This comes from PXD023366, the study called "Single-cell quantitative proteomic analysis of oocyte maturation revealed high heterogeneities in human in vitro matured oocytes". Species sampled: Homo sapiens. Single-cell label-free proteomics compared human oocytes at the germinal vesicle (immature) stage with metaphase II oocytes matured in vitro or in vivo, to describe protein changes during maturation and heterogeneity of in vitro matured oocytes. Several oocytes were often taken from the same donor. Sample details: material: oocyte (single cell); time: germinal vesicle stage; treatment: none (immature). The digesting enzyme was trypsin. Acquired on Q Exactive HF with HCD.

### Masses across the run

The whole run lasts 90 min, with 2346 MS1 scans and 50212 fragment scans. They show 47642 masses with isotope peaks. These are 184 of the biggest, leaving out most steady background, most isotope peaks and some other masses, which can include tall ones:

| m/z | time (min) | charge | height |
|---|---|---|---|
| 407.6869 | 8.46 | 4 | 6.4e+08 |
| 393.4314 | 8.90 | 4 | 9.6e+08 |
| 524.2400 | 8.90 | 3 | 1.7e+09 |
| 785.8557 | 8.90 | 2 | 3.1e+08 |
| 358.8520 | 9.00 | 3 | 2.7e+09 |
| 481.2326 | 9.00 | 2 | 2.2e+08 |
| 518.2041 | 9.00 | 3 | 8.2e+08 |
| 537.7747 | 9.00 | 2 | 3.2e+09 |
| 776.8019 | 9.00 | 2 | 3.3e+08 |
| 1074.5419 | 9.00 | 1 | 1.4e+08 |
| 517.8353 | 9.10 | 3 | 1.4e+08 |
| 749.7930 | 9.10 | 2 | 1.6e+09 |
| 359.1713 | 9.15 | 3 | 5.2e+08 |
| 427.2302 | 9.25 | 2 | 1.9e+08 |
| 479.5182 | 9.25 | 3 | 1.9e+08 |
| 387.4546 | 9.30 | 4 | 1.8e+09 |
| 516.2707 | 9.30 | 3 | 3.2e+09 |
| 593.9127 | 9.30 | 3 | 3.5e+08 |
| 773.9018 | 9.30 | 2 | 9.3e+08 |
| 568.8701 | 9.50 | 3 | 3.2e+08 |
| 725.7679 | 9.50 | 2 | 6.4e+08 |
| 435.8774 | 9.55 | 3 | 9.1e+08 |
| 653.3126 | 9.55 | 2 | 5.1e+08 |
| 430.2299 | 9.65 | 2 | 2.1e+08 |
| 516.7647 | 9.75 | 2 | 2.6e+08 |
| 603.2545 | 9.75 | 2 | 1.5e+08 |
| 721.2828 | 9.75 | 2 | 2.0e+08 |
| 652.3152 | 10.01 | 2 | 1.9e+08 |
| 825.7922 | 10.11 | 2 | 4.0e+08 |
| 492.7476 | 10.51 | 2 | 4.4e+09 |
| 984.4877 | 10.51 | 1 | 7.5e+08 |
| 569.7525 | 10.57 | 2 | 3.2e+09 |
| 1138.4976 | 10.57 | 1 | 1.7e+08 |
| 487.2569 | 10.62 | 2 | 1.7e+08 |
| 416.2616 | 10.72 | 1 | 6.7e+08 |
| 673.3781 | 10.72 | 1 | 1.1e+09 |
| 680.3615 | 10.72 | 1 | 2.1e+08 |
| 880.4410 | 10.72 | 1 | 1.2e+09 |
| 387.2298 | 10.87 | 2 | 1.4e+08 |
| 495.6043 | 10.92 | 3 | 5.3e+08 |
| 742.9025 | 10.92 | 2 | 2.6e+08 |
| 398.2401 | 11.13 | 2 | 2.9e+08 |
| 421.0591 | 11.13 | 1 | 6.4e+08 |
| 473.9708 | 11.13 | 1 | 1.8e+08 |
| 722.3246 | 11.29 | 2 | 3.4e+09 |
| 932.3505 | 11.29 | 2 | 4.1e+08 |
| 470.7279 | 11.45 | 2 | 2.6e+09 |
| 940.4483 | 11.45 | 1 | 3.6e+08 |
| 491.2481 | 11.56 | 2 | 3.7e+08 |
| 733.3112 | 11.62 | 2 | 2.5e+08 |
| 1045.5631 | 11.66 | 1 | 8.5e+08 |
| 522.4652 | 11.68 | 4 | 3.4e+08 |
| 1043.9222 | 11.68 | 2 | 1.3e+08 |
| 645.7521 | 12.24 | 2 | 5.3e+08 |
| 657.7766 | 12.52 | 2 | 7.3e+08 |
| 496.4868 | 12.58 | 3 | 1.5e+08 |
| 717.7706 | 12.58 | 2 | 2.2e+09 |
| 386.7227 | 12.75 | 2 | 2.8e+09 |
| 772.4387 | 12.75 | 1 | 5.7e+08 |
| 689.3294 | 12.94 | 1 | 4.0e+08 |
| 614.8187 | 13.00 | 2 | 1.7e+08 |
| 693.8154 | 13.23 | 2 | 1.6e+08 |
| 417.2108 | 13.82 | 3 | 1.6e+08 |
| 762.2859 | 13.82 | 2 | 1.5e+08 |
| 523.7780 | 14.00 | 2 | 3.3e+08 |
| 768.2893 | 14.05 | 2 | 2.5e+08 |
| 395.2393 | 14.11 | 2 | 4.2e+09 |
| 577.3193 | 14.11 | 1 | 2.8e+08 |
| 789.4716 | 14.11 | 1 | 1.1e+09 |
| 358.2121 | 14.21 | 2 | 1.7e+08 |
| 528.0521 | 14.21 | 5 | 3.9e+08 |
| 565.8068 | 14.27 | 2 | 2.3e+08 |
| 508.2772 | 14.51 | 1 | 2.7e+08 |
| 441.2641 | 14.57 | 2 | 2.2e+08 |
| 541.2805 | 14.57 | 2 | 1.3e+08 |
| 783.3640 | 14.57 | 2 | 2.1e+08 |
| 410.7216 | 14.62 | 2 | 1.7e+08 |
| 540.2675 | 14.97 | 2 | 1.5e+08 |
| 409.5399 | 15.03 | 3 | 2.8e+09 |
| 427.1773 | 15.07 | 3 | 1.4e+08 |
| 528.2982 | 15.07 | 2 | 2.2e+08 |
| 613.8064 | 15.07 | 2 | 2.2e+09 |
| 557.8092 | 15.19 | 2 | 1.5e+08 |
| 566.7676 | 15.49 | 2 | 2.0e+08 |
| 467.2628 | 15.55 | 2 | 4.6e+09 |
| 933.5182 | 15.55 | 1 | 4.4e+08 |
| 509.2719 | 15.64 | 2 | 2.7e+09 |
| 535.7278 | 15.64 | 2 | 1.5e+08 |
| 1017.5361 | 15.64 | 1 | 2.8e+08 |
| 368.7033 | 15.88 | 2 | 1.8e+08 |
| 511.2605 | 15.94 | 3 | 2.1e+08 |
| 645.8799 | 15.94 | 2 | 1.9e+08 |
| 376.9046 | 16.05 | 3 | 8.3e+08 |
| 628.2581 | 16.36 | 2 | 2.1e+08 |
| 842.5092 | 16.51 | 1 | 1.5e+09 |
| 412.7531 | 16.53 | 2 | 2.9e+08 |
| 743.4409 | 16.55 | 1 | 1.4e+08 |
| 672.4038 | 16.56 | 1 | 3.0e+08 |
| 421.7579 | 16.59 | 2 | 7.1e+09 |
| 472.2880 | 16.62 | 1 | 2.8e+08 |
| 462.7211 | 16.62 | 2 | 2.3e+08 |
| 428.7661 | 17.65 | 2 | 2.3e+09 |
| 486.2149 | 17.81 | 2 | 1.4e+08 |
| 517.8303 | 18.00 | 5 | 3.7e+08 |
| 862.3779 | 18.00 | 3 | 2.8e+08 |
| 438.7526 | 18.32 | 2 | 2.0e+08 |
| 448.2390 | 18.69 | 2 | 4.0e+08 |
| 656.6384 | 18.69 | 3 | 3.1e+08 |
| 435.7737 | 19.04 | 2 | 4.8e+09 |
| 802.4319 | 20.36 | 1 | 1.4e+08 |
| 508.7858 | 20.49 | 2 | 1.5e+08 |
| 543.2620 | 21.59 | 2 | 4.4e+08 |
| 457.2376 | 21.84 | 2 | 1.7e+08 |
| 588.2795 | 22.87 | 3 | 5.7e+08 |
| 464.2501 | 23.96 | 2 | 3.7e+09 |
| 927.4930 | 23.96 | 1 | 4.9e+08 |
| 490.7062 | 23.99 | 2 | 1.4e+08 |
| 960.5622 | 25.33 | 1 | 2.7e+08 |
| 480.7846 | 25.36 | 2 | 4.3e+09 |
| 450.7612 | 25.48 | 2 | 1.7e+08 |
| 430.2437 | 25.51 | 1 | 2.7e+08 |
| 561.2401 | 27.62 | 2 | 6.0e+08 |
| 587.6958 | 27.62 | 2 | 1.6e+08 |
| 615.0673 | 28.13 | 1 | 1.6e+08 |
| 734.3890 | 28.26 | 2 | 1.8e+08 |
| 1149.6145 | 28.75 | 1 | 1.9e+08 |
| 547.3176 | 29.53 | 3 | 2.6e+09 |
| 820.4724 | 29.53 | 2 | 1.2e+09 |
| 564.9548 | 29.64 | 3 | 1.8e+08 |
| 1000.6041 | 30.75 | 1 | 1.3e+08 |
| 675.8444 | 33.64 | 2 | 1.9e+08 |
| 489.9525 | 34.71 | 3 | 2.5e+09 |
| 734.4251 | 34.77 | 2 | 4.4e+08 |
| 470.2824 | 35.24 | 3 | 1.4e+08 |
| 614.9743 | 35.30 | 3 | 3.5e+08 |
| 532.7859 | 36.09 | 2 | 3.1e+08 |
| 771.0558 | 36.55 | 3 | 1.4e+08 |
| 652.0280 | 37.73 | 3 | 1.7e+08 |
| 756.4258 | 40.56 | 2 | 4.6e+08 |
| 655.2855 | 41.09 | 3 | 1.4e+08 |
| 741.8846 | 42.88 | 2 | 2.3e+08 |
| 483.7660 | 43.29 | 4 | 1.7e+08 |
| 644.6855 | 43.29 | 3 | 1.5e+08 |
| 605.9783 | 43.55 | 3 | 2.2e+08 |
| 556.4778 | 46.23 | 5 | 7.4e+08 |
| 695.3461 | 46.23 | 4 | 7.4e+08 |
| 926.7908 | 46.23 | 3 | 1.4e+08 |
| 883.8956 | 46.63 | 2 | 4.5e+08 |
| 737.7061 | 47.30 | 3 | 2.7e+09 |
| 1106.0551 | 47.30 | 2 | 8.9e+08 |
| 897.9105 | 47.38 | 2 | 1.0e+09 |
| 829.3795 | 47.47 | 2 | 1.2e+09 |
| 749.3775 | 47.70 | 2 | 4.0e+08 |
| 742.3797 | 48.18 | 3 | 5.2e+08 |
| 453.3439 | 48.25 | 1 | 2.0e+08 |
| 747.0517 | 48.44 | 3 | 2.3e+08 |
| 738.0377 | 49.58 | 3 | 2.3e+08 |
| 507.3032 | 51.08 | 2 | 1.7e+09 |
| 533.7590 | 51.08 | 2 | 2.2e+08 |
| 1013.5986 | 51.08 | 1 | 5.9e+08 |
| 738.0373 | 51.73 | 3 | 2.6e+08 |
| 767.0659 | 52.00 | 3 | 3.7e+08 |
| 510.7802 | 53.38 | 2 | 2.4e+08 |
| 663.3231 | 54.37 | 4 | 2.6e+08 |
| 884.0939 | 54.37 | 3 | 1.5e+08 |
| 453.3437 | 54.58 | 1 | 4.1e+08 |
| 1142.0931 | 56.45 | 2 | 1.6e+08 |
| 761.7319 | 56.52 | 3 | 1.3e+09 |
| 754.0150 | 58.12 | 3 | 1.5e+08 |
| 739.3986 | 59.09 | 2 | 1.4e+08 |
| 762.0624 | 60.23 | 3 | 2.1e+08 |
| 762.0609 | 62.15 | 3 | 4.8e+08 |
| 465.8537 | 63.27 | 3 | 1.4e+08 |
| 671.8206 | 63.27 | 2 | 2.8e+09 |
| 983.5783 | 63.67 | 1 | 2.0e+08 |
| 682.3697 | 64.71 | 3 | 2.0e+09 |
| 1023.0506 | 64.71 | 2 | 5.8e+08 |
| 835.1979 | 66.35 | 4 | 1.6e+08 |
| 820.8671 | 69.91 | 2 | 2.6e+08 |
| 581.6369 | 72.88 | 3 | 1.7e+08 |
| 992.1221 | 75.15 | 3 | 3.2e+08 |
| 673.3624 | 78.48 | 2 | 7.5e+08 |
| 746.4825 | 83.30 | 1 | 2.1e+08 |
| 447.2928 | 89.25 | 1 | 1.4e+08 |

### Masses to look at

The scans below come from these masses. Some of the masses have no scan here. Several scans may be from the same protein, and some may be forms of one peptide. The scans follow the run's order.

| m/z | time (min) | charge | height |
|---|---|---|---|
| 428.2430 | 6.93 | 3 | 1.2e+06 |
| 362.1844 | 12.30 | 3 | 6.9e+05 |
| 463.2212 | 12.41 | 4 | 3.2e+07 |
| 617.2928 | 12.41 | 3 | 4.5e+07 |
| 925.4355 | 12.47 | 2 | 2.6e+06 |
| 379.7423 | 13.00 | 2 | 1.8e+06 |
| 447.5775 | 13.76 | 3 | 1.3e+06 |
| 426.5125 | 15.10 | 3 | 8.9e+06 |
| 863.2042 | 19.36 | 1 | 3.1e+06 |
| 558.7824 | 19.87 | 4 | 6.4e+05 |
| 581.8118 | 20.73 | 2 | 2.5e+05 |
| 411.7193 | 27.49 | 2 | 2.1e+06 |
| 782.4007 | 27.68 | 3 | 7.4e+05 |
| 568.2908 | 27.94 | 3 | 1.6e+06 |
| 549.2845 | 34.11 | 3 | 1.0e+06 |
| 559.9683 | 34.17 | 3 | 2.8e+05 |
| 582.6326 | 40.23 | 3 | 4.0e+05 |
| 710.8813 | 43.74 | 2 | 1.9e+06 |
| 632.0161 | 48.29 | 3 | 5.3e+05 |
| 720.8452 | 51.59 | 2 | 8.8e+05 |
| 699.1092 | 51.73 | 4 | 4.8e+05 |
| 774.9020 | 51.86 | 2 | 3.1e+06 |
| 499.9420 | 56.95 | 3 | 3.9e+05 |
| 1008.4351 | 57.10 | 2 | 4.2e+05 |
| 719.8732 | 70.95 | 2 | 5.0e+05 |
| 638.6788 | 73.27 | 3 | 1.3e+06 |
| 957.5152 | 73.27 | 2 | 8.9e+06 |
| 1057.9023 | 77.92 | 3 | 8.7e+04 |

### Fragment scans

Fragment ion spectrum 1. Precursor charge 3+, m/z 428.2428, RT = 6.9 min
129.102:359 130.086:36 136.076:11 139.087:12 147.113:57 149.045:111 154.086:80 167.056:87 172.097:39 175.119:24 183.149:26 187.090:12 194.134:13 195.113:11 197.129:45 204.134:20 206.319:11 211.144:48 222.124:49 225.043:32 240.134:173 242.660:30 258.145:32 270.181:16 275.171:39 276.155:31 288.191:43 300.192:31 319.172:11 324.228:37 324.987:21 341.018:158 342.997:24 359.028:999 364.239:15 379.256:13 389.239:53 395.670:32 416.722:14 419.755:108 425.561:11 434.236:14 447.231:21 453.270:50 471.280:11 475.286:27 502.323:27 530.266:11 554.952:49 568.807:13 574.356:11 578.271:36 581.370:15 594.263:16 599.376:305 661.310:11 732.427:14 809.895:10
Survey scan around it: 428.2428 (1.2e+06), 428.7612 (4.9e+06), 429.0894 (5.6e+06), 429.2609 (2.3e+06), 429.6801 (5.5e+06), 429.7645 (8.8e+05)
Candidates:
  KPSHTSAVSIAGK | strong
Fragment ions: 147.113 [y1], 204.134 [y2], 275.171 [y3], 475.286 [y5], 574.356 [y6], 732.427 [y8], 568.807 [b12++], 129.102 [y1-H2O], 130.086 [y1-NH3], 258.145 [y3-NH3]

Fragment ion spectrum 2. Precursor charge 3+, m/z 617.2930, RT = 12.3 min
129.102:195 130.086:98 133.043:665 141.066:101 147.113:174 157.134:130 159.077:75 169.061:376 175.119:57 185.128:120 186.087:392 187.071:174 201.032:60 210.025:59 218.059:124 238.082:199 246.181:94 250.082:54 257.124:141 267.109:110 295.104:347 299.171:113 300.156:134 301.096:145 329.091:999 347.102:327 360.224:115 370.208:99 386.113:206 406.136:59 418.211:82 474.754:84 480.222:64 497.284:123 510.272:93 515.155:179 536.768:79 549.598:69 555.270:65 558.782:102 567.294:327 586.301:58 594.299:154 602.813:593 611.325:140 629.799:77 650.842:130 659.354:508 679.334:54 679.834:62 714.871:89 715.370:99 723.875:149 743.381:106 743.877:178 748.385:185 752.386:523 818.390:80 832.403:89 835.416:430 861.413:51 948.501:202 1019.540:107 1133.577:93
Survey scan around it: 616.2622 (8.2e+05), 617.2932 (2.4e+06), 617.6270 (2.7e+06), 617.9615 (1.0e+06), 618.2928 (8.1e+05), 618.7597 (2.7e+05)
Candidates:
  EGC[Carbamidomethyl]GELANALSHNHNVK | very strong
Fragment ions: 147.113 [y1], 246.181 [y2], 360.224 [y3], 497.284 [y4], 611.325 [y5], 748.385 [y6], 835.416 [y7], 418.211 [y7++], 948.501 [y8], 474.754 [y8++], 1019.540 [y9], 510.272 [y9++], 1133.577 [y10], 567.294 [y10++], 602.813 [y11++], 659.354 [y12++], 723.875 [y13++], 752.386 [y14++], 832.403 [y15++], 555.270 [y15+++], 187.071 [b2], 347.102 [b3], 129.102 [y1-H2O], 130.086 [y1-NH3], 594.299 [y5-NH3], 818.390 [y7-NH3], 558.782 [y10-NH3++], 650.842 [y12-NH3++], 714.871 [y13-H2O++], 743.381 [y14-H2O++], 743.877 [y14-NH3++], 169.061 [b2-H2O], 329.091 [b3-H2O], 386.113 [b4-H2O], 515.155 [b5-H2O], 159.077 [a2], 157.134 [int(LA-CO)], 185.128 [int(LA)], 186.087 [int(AN)], 218.059 [int(GC[Carbamidomethyl])], 257.124 [int(ANA)], 299.171 [int(LAN)], 300.156 [int(GEL)], 370.208 [int(LANA)], 133.043 [imm C(cam)], 715.370 [y13-H2O++ 13C]

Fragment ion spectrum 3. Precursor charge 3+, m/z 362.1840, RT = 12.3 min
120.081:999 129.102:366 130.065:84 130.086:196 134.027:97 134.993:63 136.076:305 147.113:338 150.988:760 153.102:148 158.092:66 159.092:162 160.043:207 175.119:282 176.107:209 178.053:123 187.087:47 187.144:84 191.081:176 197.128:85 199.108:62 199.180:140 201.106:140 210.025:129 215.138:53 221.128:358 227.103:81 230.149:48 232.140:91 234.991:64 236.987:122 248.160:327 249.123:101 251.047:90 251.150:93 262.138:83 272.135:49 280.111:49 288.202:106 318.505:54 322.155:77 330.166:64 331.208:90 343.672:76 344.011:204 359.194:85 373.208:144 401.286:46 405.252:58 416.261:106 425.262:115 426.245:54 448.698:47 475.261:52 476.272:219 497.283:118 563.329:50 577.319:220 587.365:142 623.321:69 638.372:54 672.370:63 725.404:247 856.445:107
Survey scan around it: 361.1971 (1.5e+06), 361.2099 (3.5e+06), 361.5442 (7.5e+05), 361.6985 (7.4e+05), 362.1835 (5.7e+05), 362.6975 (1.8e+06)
Candidates:
  MPMSNVHLR | strong
Fragment ions: 175.119 [y1], 288.202 [y2], 425.262 [y3], 638.372 [y5], 725.404 [y6], 856.445 [y7], 318.505 [y8+++], 158.092 [y1-NH3], 201.106 [a2]

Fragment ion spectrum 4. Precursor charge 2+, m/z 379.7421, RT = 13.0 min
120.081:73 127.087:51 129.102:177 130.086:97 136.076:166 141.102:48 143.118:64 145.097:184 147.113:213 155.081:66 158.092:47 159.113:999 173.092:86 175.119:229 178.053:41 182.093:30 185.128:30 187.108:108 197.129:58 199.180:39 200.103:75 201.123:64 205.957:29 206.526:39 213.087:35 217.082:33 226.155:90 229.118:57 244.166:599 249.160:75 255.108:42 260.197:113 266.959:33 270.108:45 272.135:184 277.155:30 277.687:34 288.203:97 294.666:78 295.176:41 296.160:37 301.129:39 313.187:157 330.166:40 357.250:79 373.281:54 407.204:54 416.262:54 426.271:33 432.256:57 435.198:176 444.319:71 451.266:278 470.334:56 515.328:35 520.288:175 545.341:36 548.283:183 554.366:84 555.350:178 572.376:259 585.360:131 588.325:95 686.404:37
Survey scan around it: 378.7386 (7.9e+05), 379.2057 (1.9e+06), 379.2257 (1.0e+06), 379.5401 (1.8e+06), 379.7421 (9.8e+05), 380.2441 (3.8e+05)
Candidates:
  SVQALIK | very strong
Fragment ions: 147.113 [y1], 260.197 [y2], 373.281 [y3], 444.319 [y4], 572.376 [y5], 187.108 [b2], 129.102 [y1-H2O], 130.086 [y1-NH3], 555.350 [y5-NH3], 159.113 [a2], 313.187 [int(QAL)], 426.271 [int(QALI)]

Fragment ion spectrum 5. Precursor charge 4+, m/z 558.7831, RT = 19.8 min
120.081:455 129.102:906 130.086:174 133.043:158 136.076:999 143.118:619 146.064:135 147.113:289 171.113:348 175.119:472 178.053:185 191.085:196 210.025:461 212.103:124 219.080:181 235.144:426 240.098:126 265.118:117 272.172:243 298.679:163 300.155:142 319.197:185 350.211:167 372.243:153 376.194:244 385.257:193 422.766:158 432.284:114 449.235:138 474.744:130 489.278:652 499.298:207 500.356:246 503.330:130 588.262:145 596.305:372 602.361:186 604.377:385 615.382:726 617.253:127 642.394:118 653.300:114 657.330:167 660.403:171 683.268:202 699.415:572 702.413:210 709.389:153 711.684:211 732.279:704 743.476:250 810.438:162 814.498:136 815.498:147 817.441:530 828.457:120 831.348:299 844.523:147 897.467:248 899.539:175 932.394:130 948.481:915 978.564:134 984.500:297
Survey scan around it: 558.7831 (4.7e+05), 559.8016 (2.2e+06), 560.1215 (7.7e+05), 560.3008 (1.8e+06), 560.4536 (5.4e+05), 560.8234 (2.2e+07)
Candidates:
  VYEQDRPLKC[Carbamidomethyl]DEPILSNR | strong
Fragment ions: 175.119 [y1], 376.194 [y3], 489.278 [y4], 602.361 [y5], 699.415 [y6], 350.211 [y6++], 828.457 [y7], 657.330 [y16+++], 711.684 [y17+++], 810.438 [y7-H2O], 617.253 [b5-H2O], 235.144 [a2], 133.043 [imm C(cam)], 136.076 [imm Y]

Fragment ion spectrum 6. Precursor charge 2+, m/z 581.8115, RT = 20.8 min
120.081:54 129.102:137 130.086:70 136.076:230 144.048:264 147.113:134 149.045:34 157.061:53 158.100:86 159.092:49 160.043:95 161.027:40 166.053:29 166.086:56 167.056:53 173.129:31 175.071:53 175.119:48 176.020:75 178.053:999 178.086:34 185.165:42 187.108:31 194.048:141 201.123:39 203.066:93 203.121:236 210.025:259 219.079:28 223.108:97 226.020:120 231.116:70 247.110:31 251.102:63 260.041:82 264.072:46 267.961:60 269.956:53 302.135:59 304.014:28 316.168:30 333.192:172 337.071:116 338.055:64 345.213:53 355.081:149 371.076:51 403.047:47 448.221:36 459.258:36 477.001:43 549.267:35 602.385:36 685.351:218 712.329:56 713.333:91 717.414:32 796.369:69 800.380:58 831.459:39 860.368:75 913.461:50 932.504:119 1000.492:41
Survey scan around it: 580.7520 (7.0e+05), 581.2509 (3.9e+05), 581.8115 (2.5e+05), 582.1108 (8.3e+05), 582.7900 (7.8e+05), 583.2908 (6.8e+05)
Candidates:
  MVTNDGATILK | strong
Fragment ions: 147.113 [y1], 602.385 [y6], 717.414 [y7], 831.459 [y8], 932.504 [y9], 231.116 [b2], 129.102 [y1-H2O], 130.086 [y1-NH3], 203.121 [a2]

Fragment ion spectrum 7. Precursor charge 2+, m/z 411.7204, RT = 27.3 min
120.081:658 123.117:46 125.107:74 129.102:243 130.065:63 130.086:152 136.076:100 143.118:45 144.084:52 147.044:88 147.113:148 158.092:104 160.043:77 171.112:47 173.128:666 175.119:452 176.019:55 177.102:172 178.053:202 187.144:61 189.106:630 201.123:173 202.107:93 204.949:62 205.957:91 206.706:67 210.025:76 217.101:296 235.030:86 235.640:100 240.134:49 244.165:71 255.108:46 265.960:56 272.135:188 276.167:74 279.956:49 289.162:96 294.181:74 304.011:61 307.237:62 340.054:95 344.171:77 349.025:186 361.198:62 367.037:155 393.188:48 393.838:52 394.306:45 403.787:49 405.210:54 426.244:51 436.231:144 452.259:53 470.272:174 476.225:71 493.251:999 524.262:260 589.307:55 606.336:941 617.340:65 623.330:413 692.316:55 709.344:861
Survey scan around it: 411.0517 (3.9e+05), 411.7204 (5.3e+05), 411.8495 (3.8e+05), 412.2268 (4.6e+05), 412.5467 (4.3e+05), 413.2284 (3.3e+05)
Candidates:
  LCLGFNR | very strong
Fragment ions: 175.119 [y1], 289.162 [y2], 436.231 [y3], 493.251 [y4], 606.336 [y5], 709.344 [y6], 217.101 [b2], 158.092 [y1-NH3], 272.135 [y2-NH3], 476.225 [y4-NH3], 589.307 [y5-NH3], 692.316 [y6-NH3], 189.106 [a2], 143.118 [int(LG-CO)], 171.112 [int(LG)], 120.081 [imm F]

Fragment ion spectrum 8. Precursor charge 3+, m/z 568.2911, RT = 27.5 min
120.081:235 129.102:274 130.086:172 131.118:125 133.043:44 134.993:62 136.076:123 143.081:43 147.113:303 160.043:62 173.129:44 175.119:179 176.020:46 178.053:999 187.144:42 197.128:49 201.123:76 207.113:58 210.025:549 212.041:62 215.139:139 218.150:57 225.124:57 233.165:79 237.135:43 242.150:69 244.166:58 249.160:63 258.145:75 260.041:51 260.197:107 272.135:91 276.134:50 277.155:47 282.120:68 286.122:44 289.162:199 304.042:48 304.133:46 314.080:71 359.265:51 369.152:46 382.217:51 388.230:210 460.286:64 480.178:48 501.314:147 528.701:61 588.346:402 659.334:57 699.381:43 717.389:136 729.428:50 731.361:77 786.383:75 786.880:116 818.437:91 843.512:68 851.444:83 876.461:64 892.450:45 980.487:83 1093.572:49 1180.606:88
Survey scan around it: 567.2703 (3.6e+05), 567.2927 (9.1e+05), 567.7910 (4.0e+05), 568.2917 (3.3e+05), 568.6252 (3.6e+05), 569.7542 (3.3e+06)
Candidates:
  IQSGHSLEGC[Carbamidomethyl]FQVIK | very strong
Fragment ions: 147.113 [y1], 260.197 [y2], 359.265 [y3], 244.166 [y4++], 851.444 [y7], 980.487 [y8], 1093.572 [y9], 1180.606 [y10], 659.334 [y11++], 731.361 [y13++], 242.150 [b2], 129.102 [y1-H2O], 130.086 [y1-NH3], 786.383 [y14-H2O++], 786.880 [y14-NH3++], 225.124 [b2-NH3], 282.120 [int(SGH)], 369.152 [int(SGHS)], 120.081 [imm F], 133.043 [imm C(cam)]

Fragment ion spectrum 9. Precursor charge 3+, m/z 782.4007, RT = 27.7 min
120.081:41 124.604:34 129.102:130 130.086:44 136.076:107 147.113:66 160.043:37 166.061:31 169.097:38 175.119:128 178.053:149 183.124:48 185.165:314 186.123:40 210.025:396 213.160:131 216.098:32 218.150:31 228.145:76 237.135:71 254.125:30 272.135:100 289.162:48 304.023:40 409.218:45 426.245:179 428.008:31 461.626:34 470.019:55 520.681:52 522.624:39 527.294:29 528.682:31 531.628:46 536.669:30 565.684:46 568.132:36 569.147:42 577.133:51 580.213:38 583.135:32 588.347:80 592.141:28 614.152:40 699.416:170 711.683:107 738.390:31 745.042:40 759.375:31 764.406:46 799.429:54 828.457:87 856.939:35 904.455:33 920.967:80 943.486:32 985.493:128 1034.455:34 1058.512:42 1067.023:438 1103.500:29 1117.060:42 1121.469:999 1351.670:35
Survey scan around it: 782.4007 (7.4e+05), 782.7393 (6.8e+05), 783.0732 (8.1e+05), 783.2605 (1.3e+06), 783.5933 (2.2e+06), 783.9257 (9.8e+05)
Relative to scan 5, the neutral mass is about 113.08 Da heavier. The peaks in common include that scan's y1, y6, y7 and y17+++.
Candidates:
  LVYEQDRPLKC[Carbamidomethyl]DEPILSNR | very strong
Fragment ions: 175.119 [y1], 289.162 [y2], 699.416 [y6], 828.457 [y7], 943.486 [y8], 799.429 [y13++], 856.939 [y14++], 920.967 [y15++], 1067.023 [y17++], 711.683 [y17+++], 213.160 [b2], 904.455 [b7], 759.375 [b12++], 272.135 [y2-NH3], 1058.512 [y17-NH3++], 185.165 [a2], 136.076 [imm Y]

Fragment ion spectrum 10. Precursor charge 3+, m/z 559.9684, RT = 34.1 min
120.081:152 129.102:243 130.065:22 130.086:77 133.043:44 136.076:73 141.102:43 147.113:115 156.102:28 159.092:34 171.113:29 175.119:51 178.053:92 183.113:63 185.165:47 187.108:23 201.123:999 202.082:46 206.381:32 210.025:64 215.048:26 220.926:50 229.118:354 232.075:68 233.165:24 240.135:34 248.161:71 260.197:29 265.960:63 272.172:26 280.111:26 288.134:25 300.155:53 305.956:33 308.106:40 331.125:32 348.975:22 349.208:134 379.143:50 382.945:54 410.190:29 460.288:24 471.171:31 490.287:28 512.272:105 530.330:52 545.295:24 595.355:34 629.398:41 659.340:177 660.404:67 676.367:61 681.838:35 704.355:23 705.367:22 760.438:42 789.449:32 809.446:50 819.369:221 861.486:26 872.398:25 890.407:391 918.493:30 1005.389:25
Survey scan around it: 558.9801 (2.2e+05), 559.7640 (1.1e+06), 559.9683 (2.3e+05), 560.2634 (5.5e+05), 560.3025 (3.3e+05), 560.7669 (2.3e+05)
Candidates:
  EKYGIEPTMVVQGVK | strong
Fragment ions: 147.113 [y1], 530.330 [y5], 629.398 [y6], 760.438 [y7], 861.486 [y8], 129.102 [y1-H2O], 130.086 [y1-NH3], 240.135 [b2-H2O], 136.076 [imm Y]

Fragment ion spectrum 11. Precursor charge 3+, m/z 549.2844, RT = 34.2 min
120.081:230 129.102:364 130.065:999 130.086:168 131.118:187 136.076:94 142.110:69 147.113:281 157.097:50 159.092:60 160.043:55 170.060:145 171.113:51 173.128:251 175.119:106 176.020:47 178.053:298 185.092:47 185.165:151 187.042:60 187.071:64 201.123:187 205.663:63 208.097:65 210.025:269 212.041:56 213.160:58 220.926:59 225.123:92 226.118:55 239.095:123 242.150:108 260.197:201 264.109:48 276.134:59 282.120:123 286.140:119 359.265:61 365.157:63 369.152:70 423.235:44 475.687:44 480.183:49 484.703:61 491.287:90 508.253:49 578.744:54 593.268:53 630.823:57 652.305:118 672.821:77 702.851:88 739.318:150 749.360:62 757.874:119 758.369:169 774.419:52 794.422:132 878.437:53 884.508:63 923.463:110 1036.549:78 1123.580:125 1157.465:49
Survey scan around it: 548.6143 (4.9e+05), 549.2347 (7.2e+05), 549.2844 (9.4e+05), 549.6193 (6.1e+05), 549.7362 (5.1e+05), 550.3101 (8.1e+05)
Against scan 8, the neutral mass is about 57.02 Da lighter. Shared peaks include scan 8's b2, y1, y2 and y3. Moved by the same mass, divided by the ion's charge: scan 8's y7 to 794.422, y8 to 923.463, y9 to 1036.549, y10 to 1123.580, y11++ to 630.823.
Candidates:
  IQSGHSLEGCFQVIK | very strong
Fragment ions: 147.113 [y1], 260.197 [y2], 359.265 [y3], 794.422 [y7], 923.463 [y8], 1036.549 [y9], 1123.580 [y10], 630.823 [y11++], 702.851 [y13++], 242.150 [b2], 129.102 [y1-H2O], 130.086 [y1-NH3], 757.874 [y14-H2O++], 758.369 [y14-NH3++], 225.123 [b2-NH3], 593.268 [b6-NH3], 264.109 [int(SGH-H2O)], 282.120 [int(SGH)], 369.152 [int(SGHS)], 120.081 [imm F]

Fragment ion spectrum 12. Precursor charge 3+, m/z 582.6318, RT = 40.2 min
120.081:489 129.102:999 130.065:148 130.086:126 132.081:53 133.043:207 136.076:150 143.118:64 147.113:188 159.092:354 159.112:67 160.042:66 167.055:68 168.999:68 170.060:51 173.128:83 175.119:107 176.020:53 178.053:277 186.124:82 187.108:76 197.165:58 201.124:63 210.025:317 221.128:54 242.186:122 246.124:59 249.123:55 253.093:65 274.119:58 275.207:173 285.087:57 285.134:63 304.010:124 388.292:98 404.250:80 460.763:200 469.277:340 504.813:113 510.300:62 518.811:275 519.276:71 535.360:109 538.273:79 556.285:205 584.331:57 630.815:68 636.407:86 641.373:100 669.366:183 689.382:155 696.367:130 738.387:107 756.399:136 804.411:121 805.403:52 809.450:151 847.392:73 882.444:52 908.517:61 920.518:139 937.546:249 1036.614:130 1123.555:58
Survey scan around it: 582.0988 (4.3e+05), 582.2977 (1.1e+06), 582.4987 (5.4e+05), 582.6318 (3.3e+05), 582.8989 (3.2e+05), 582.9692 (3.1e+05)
Candidates:
  NRPTSISWDGLDSGKL | very strong
Fragment ions: 159.112 [y3++], 404.250 [y4], 519.276 [y5], 689.382 [y7], 804.411 [y8], 556.285 [b5], 669.366 [b6], 756.399 [b7], 242.186 [y2-H2O], 630.815 [y12-NH3++], 538.273 [b5-H2O], 641.373 [a6], 159.092 [imm W]

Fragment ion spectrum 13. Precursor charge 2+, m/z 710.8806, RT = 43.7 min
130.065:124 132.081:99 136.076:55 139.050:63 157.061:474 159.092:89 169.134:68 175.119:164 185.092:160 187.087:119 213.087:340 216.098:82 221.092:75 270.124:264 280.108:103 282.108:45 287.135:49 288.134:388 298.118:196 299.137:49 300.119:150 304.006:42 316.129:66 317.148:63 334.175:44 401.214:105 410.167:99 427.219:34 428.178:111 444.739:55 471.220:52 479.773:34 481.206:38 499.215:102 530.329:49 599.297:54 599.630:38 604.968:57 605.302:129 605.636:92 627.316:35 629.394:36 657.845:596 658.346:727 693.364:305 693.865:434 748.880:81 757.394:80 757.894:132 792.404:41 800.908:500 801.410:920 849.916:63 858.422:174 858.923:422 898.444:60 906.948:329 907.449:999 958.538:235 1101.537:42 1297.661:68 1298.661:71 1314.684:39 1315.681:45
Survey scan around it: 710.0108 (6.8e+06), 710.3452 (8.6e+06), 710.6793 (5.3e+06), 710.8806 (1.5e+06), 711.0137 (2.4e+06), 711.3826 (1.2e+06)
Candidates:
  YGIEPTMVVQGVK | strong
Fragment ions: 530.329 [y5], 629.394 [y6], 958.538 [y9], 479.773 [y9++], 221.092 [b2], 334.175 [b3], 1101.537 [b10-NH3], 136.076 [imm Y]

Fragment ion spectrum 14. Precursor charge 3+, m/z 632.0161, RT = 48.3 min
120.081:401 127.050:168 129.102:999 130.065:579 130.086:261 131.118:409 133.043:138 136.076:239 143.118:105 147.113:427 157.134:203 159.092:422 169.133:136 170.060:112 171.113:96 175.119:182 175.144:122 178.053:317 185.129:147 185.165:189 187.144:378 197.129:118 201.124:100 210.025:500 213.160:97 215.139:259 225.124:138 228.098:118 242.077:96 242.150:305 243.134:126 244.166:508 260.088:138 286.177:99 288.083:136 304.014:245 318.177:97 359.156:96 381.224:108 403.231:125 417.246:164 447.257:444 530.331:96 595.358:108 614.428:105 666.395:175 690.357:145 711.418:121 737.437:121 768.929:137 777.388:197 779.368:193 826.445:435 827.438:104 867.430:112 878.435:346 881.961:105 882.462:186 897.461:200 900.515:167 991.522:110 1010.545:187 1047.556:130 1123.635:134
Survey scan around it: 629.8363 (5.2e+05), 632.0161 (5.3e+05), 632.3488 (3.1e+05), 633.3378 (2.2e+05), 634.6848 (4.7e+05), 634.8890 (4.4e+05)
Candidates:
  LQDDGIKLLC[Carbamidomethyl]AALTHPK at M+1 | very strong
Fragment ions: 147.113 [y1], 244.166 [y2], 381.224 [y3], 595.358 [y5], 666.395 [y6], 737.437 [y7], 897.461 [y8], 1010.545 [y9], 1123.635 [y10], 711.418 [y13++], 768.929 [y14++], 826.445 [y15++], 242.150 [b2], 129.102 [y1-H2O], 130.086 [y1-NH3], 881.961 [y16-NH3++], 225.124 [b2-NH3], 286.177 [int(ALT)], 288.083 [int(DDG)], 133.043 [imm C(cam)], 882.462 [y16-NH3++ 13C]

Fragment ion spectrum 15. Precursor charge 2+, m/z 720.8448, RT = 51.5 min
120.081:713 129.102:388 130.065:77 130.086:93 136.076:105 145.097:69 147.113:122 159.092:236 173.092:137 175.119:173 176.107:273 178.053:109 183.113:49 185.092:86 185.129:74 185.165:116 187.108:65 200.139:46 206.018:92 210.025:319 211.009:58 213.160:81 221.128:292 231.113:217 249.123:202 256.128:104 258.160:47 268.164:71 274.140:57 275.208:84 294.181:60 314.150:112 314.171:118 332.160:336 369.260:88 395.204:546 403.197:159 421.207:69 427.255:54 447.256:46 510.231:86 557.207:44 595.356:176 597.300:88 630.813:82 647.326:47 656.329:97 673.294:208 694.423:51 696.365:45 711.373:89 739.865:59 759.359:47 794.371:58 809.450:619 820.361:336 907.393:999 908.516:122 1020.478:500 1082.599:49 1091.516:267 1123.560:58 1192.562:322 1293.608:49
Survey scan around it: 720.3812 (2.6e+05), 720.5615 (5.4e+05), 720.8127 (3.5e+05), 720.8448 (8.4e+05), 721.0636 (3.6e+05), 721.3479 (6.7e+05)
Candidates:
  FTTALSFYDGYR | very strong
Fragment ions: 175.119 [y1], 395.204 [y3], 510.231 [y4], 673.294 [y5], 820.361 [y6], 907.393 [y7], 1020.478 [y8], 1091.516 [y9], 1192.562 [y10], 1293.608 [y11], 249.123 [b2], 421.207 [b4], 231.113 [b2-H2O], 332.160 [b3-H2O], 403.197 [b4-H2O], 221.128 [a2], 145.097 [int(TA-CO)], 173.092 [int(TA)], 185.129 [int(AL)], 256.128 [int(TTA-H2O)], 274.140 [int(TTA)], 120.081 [imm F], 136.076 [imm Y]

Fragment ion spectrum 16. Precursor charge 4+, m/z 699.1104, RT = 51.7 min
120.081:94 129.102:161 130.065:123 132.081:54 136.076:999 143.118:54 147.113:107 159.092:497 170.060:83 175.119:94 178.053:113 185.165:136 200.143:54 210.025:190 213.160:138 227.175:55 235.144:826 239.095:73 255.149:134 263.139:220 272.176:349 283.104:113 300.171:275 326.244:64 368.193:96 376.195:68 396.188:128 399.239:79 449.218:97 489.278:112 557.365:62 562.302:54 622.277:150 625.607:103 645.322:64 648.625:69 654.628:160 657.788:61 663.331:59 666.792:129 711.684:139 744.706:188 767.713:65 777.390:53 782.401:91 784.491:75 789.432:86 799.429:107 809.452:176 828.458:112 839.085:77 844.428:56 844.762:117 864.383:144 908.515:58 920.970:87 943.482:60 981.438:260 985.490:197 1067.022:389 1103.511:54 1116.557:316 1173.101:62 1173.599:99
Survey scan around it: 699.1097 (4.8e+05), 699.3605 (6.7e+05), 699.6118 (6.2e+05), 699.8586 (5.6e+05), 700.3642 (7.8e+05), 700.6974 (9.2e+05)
Compared with scan 9, the neutral mass is about 448.23 Da heavier. Shared peaks include scan 9's y1, y7, y8, y13++, y15++, y17++ and y17+++.
Candidates:
  YVWLVYEQDRPLKC[Carbamidomethyl]DEPILSNR | very strong
Fragment ions: 175.119 [y1], 376.195 [y3], 489.278 [y4], 828.458 [y7], 943.482 [y8], 1103.511 [y9], 799.429 [y13++], 920.970 [y15++], 985.490 [y16++], 1067.022 [y17++], 711.684 [y17+++], 1116.557 [y18++], 744.706 [y18+++], 1173.101 [y19++], 782.401 [y19+++], 844.428 [y20+++], 263.139 [b2], 449.218 [b3], 562.302 [b4], 235.144 [a2], 185.165 [int(LV-CO)], 213.160 [int(LV)], 227.175 [int(IL)], 272.176 [int(WL-CO)], 300.171 [int(WL)], 399.239 [int(VWL)], 136.076 [imm Y], 159.092 [imm W], 844.762 [y20+++ 13C], 1173.599 [y19++ 13C]

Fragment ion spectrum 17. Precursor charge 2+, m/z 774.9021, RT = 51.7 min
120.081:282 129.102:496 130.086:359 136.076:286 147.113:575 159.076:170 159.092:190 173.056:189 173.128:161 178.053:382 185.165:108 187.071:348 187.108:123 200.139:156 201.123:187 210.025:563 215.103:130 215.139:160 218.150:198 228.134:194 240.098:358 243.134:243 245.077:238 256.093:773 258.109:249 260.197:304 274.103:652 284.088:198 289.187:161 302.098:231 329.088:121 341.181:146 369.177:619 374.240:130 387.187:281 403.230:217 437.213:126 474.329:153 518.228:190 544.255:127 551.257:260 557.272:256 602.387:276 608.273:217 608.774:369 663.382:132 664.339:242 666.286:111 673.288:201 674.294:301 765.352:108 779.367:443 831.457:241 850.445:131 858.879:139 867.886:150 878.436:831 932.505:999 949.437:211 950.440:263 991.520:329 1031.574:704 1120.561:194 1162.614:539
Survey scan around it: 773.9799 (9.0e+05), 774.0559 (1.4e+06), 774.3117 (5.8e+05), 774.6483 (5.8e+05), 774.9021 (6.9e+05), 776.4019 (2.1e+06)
Relative to scan 6, this peptide measures about 386.18 Da heavier. Shared peaks include scan 6's y1, y6, y8 and y9.
Candidates:
  DASLMVTNDGATILK | very strong
Fragment ions: 147.113 [y1], 260.197 [y2], 474.329 [y4], 602.387 [y6], 831.457 [y8], 932.505 [y9], 1031.574 [y10], 1162.614 [y11], 187.071 [b2], 274.103 [b3], 387.187 [b4], 518.228 [b5], 129.102 [y1-H2O], 130.086 [y1-NH3], 256.093 [b3-H2O], 369.177 [b4-H2O], 159.076 [a2]

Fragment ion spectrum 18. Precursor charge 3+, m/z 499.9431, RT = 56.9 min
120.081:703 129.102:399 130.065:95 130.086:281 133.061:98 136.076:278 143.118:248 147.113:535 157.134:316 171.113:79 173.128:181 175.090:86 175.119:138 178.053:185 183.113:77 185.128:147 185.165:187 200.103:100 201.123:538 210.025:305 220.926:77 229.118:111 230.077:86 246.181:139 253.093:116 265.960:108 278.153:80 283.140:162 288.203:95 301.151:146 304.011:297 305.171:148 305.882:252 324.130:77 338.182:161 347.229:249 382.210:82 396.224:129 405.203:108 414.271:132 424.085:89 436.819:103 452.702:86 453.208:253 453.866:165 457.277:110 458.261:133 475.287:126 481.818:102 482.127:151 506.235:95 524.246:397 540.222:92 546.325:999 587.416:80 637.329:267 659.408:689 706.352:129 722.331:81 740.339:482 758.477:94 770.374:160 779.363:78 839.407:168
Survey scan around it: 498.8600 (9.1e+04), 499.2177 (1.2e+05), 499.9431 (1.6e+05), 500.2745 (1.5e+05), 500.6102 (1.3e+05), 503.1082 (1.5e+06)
Candidates:
  SLHDALCVLAQTVK | very strong
Fragment ions: 147.113 [y1], 246.181 [y2], 347.229 [y3], 475.287 [y4], 546.325 [y5], 659.408 [y6], 758.477 [y7], 201.123 [b2], 338.182 [b3], 453.208 [b4], 524.246 [b5], 637.329 [b6], 740.339 [b7], 839.407 [b8], 129.102 [y1-H2O], 130.086 [y1-NH3], 457.277 [y4-H2O], 458.261 [y4-NH3], 183.113 [b2-H2O], 506.235 [b5-H2O], 722.331 [b7-H2O], 173.128 [a2], 157.134 [int(AL-CO)], 185.128 [int(AL)], 200.103 [int(AQ)], 253.093 [int(HD)], 283.140 [int(AQT-H2O)], 301.151 [int(AQT)], 324.130 [int(HDA)]

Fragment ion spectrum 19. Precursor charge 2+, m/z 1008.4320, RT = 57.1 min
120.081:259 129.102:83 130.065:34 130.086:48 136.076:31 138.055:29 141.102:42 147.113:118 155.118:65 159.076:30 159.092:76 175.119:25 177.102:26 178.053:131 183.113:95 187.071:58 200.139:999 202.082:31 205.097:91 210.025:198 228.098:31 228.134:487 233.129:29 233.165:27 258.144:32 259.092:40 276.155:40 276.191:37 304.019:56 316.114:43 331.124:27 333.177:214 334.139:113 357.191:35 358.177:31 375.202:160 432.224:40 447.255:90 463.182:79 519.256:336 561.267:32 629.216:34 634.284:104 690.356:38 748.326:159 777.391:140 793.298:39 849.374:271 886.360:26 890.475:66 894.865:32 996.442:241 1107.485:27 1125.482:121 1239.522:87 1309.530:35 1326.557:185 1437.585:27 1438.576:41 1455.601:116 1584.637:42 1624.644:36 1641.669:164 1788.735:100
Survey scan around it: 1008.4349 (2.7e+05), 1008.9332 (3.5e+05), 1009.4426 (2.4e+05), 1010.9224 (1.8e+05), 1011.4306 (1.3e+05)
Candidates:
  NIFGEESNEFTNDWGEK | very strong
Fragment ions: 147.113 [y1], 276.155 [y2], 333.177 [y3], 519.256 [y4], 634.284 [y5], 748.326 [y6], 849.374 [y7], 996.442 [y8], 1125.482 [y9], 1239.522 [y10], 1326.557 [y11], 1455.601 [y12], 1584.637 [y13], 1641.669 [y14], 1788.735 [y15], 894.865 [y15++], 228.134 [b2], 375.202 [b3], 432.224 [b4], 561.267 [b5], 129.102 [y1-H2O], 130.086 [y1-NH3], 258.144 [y2-H2O], 1309.530 [y11-NH3], 1437.585 [y12-H2O], 1438.576 [y12-NH3], 1624.644 [y14-NH3], 886.360 [y15-NH3++], 357.191 [b3-H2O], 358.177 [b3-NH3], 200.139 [a2], 159.076 [int(GE-CO)], 177.102 [int(FG-CO)], 187.071 [int(GE)], 202.082 [int(SN)], 205.097 [int(FG)], 259.092 [int(EE)], 316.114 [int(GEE)], 331.124 [int(ESN)], 334.139 [int(FGE)], 463.182 [int(FGEE)], 120.081 [imm F], 159.092 [imm W]

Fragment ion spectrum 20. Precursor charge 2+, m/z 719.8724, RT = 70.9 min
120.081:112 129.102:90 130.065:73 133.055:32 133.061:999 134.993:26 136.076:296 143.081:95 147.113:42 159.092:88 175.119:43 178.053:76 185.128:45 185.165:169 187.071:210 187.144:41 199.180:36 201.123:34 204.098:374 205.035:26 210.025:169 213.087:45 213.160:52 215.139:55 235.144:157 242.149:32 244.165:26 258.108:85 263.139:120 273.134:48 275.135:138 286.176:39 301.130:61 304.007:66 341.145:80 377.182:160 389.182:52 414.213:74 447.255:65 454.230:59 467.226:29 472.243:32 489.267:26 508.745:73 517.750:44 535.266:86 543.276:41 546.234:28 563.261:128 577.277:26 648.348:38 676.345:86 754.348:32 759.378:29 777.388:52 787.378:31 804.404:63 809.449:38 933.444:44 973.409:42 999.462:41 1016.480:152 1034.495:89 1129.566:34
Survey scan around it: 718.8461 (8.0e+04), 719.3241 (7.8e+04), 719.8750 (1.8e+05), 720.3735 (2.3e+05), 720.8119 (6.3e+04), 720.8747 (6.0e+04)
Candidates: not identified

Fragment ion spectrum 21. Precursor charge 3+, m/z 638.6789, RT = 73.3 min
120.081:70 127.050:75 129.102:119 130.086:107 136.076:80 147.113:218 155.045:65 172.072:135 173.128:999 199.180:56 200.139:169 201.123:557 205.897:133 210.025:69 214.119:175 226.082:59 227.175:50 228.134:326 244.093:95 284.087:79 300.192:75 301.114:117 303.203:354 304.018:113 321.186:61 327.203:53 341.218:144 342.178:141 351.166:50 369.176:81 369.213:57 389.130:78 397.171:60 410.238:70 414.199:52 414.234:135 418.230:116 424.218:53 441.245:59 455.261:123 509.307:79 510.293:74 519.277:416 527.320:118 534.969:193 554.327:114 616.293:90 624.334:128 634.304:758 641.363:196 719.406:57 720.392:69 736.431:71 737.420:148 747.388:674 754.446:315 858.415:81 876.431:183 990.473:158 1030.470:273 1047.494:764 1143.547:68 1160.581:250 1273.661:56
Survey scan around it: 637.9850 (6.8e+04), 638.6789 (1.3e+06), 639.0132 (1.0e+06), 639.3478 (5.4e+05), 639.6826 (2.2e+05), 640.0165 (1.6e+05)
Candidates:
  SLVNLNLLGNELDTDGVK | very strong
Fragment ions: 147.113 [y1], 303.203 [y3], 418.230 [y4], 519.277 [y5], 634.304 [y6], 747.388 [y7], 876.431 [y8], 990.473 [y9], 1047.494 [y10], 1160.581 [y11], 1273.661 [y12], 201.123 [b2], 300.192 [b3], 414.234 [b4], 527.320 [b5], 641.363 [b6], 754.446 [b7], 129.102 [y1-H2O], 130.086 [y1-NH3], 616.293 [y6-H2O], 858.415 [y8-H2O], 1030.470 [y10-NH3], 1143.547 [y11-NH3], 509.307 [b5-H2O], 510.293 [b5-NH3], 624.334 [b6-NH3], 736.431 [b7-H2O], 737.420 [b7-NH3], 173.128 [a2], 172.072 [int(GN)], 199.180 [int(LL-CO)], 200.139 [int(NL-CO)], 214.119 [int(VN)], 226.082 [int(NE-H2O)], 227.175 [int(LL)], 228.134 [int(NL)], 244.093 [int(NE)], 301.114 [int(GNE)], 327.203 [int(LVN)], 341.218 [int(LNL)], 342.178 [int(NLN)], 389.130 [int(DTDG)], 414.199 [int(LGNE)], 441.245 [int(VNLN)], 455.261 [int(NLNL)]

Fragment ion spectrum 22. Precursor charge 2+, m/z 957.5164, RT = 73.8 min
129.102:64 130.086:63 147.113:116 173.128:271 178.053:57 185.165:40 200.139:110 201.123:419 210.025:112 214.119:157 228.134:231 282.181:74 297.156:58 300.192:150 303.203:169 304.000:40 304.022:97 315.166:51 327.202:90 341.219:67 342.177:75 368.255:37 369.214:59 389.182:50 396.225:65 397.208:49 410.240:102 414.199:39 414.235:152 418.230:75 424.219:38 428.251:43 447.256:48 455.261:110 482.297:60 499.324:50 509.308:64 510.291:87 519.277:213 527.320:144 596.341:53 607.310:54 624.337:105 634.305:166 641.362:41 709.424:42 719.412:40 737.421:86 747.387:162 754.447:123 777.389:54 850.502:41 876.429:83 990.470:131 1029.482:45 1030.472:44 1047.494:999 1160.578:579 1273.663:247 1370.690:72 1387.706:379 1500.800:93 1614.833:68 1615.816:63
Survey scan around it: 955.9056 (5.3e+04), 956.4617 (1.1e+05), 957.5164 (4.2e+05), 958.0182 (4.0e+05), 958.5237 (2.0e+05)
Same neutral mass as scan 21, at another charge and at about the same time. Shared peaks include that scan's y5, y6, y7, y8, y9, y10, y11 and y12.
Candidates:
  SLVNLNLLGNELDTDGVK | very strong
Fragment ions: 147.113 [y1], 303.203 [y3], 418.230 [y4], 519.277 [y5], 634.305 [y6], 747.387 [y7], 876.429 [y8], 990.470 [y9], 1047.494 [y10], 1160.578 [y11], 1273.663 [y12], 1387.706 [y13], 1500.800 [y14], 1614.833 [y15], 201.123 [b2], 300.192 [b3], 414.235 [b4], 527.320 [b5], 641.362 [b6], 754.447 [b7], 129.102 [y1-H2O], 130.086 [y1-NH3], 1029.482 [y10-H2O], 1030.472 [y10-NH3], 1370.690 [y13-NH3], 282.181 [b3-H2O], 396.225 [b4-H2O], 397.208 [b4-NH3], 509.308 [b5-H2O], 510.291 [b5-NH3], 624.337 [b6-NH3], 737.421 [b7-NH3], 850.502 [b8-NH3], 173.128 [a2], 499.324 [a5], 200.139 [int(NL-CO)], 214.119 [int(VN)], 228.134 [int(NL)], 327.202 [int(LVN)], 341.219 [int(LNL)], 342.177 [int(NLN)], 414.199 [int(LGNE)], 455.261 [int(NLNL)]

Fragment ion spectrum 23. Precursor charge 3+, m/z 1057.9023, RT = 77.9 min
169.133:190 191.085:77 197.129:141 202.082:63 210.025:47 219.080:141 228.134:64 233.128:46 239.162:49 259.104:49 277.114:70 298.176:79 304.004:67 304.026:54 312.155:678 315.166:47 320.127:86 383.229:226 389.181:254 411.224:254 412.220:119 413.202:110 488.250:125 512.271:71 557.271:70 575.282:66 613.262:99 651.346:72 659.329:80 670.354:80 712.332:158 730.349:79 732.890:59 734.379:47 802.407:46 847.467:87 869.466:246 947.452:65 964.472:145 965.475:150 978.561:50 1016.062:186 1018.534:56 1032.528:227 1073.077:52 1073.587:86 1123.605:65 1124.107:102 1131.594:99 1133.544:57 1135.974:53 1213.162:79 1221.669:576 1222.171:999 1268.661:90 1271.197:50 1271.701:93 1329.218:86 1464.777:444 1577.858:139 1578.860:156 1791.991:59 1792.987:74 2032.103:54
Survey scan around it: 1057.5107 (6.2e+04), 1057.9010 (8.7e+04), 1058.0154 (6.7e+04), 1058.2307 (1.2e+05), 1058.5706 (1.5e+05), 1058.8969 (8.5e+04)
Candidates:
  SMTPVDVPVTNPAATILPVHVYPLPQQMR | strong
Fragment ions: 659.329 [y5], 869.466 [y7], 1032.528 [y8], 1131.594 [y9], 1268.661 [y10], 1464.777 [y12], 732.890 [y12++], 1577.858 [y13], 1791.991 [y15], 1016.062 [y18++], 1073.077 [y19++], 1123.605 [y20++], 1221.669 [y22++], 1271.197 [y23++], 219.080 [b2], 320.127 [b3], 730.349 [b7], 1213.162 [y22-NH3++], 613.262 [b6-H2O], 712.332 [b7-H2O], 191.085 [a2], 298.176 [int(TPV)], 312.155 [int(PVD)], 315.166 [int(VTN)], 411.224 [int(PVDV)], 412.220 [int(PVTN)], 413.202 [int(TPVD)], 1073.587 [y19++ 13C], 1124.107 [y20++ 13C], 1222.171 [y22++ 13C], 1271.701 [y23++ 13C], 1578.860 [y13 13C], 1792.987 [y15 13C]

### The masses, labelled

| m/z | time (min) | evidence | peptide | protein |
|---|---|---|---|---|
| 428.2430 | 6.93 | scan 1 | KPSHTSAVSIAGK | EML4 |
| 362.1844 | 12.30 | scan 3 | MPMSNVHLR | AOX1 |
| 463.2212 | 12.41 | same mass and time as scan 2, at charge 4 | EGC[Carbamidomethyl]GELANALSHNHNVK | NLRP13 |
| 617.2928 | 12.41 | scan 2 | EGC[Carbamidomethyl]GELANALSHNHNVK | NLRP13 |
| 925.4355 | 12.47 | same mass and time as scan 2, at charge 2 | EGC[Carbamidomethyl]GELANALSHNHNVK | NLRP13 |
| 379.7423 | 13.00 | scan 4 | SVQALIK | STXBP2 |
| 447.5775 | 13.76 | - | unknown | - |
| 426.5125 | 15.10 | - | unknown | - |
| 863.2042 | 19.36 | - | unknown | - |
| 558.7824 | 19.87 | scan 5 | VYEQDRPLKC[Carbamidomethyl]DEPILSNR | PEBP1 |
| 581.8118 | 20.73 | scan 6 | MVTNDGATILK | CCT2 |
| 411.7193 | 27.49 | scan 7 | LCLGFNR | NLRP13 |
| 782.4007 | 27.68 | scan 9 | LVYEQDRPLKC[Carbamidomethyl]DEPILSNR | PEBP1 |
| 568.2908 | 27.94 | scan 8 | IQSGHSLEGC[Carbamidomethyl]FQVIK | UBA6 |
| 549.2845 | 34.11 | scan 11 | IQSGHSLEGCFQVIK | UBA6 |
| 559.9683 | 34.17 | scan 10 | EKYGIEPTMVVQGVK | UBA6 |
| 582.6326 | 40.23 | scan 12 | NRPTSISWDGLDSGKL | PEBP1 |
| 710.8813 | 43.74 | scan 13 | YGIEPTMVVQGVK | UBA6 |
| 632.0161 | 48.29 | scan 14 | LQDDGIKLLC[Carbamidomethyl]AALTHPK at M+1 | NLRP13 |
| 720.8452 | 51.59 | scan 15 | FTTALSFYDGYR | PGD |
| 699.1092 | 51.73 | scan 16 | YVWLVYEQDRPLKC[Carbamidomethyl]DEPILSNR | PEBP1 |
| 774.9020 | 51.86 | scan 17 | DASLMVTNDGATILK | CCT2 |
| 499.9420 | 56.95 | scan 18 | SLHDALCVLAQTVK | CCT2 |
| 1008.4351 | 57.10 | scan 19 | NIFGEESNEFTNDWGEK | INPP1 |
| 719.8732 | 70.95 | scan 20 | unknown | - |
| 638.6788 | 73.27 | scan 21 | SLVNLNLLGNELDTDGVK | NLRP13 |
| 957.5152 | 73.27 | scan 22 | SLVNLNLLGNELDTDGVK | NLRP13 |
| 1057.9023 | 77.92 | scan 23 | SMTPVDVPVTNPAATILPVHVYPLPQQMR | CAPRIN2 |

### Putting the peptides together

- Scans 2, 7, 14, 21 and 22: 4 peptides of NACHT, LRR and PYD domains-containing protein 13 (NLRP13, Q86W25). These scans cover residues 843-866, 939-955 and 1009-1026 of its 1043 residues.
- Scans 5, 9, 12 and 16: 4 peptides of Phosphatidylethanolamine-binding protein 1 (PEBP1, P30086). These scans cover residues 48-63 and 120-141 of its 187 residues.
- Scans 6, 17 and 18: 3 peptides of T-complex protein 1 subunit beta (CCT2, P78371). These scans cover residues 58-72 and 389-402 of its 535 residues.
- Scans 8, 10, 11 and 13: 3 peptides of Ubiquitin-like modifier-activating enzyme 6 (UBA6, A0AVT1). These scans cover residues 673-687 and 977-991 of its 1052 residues.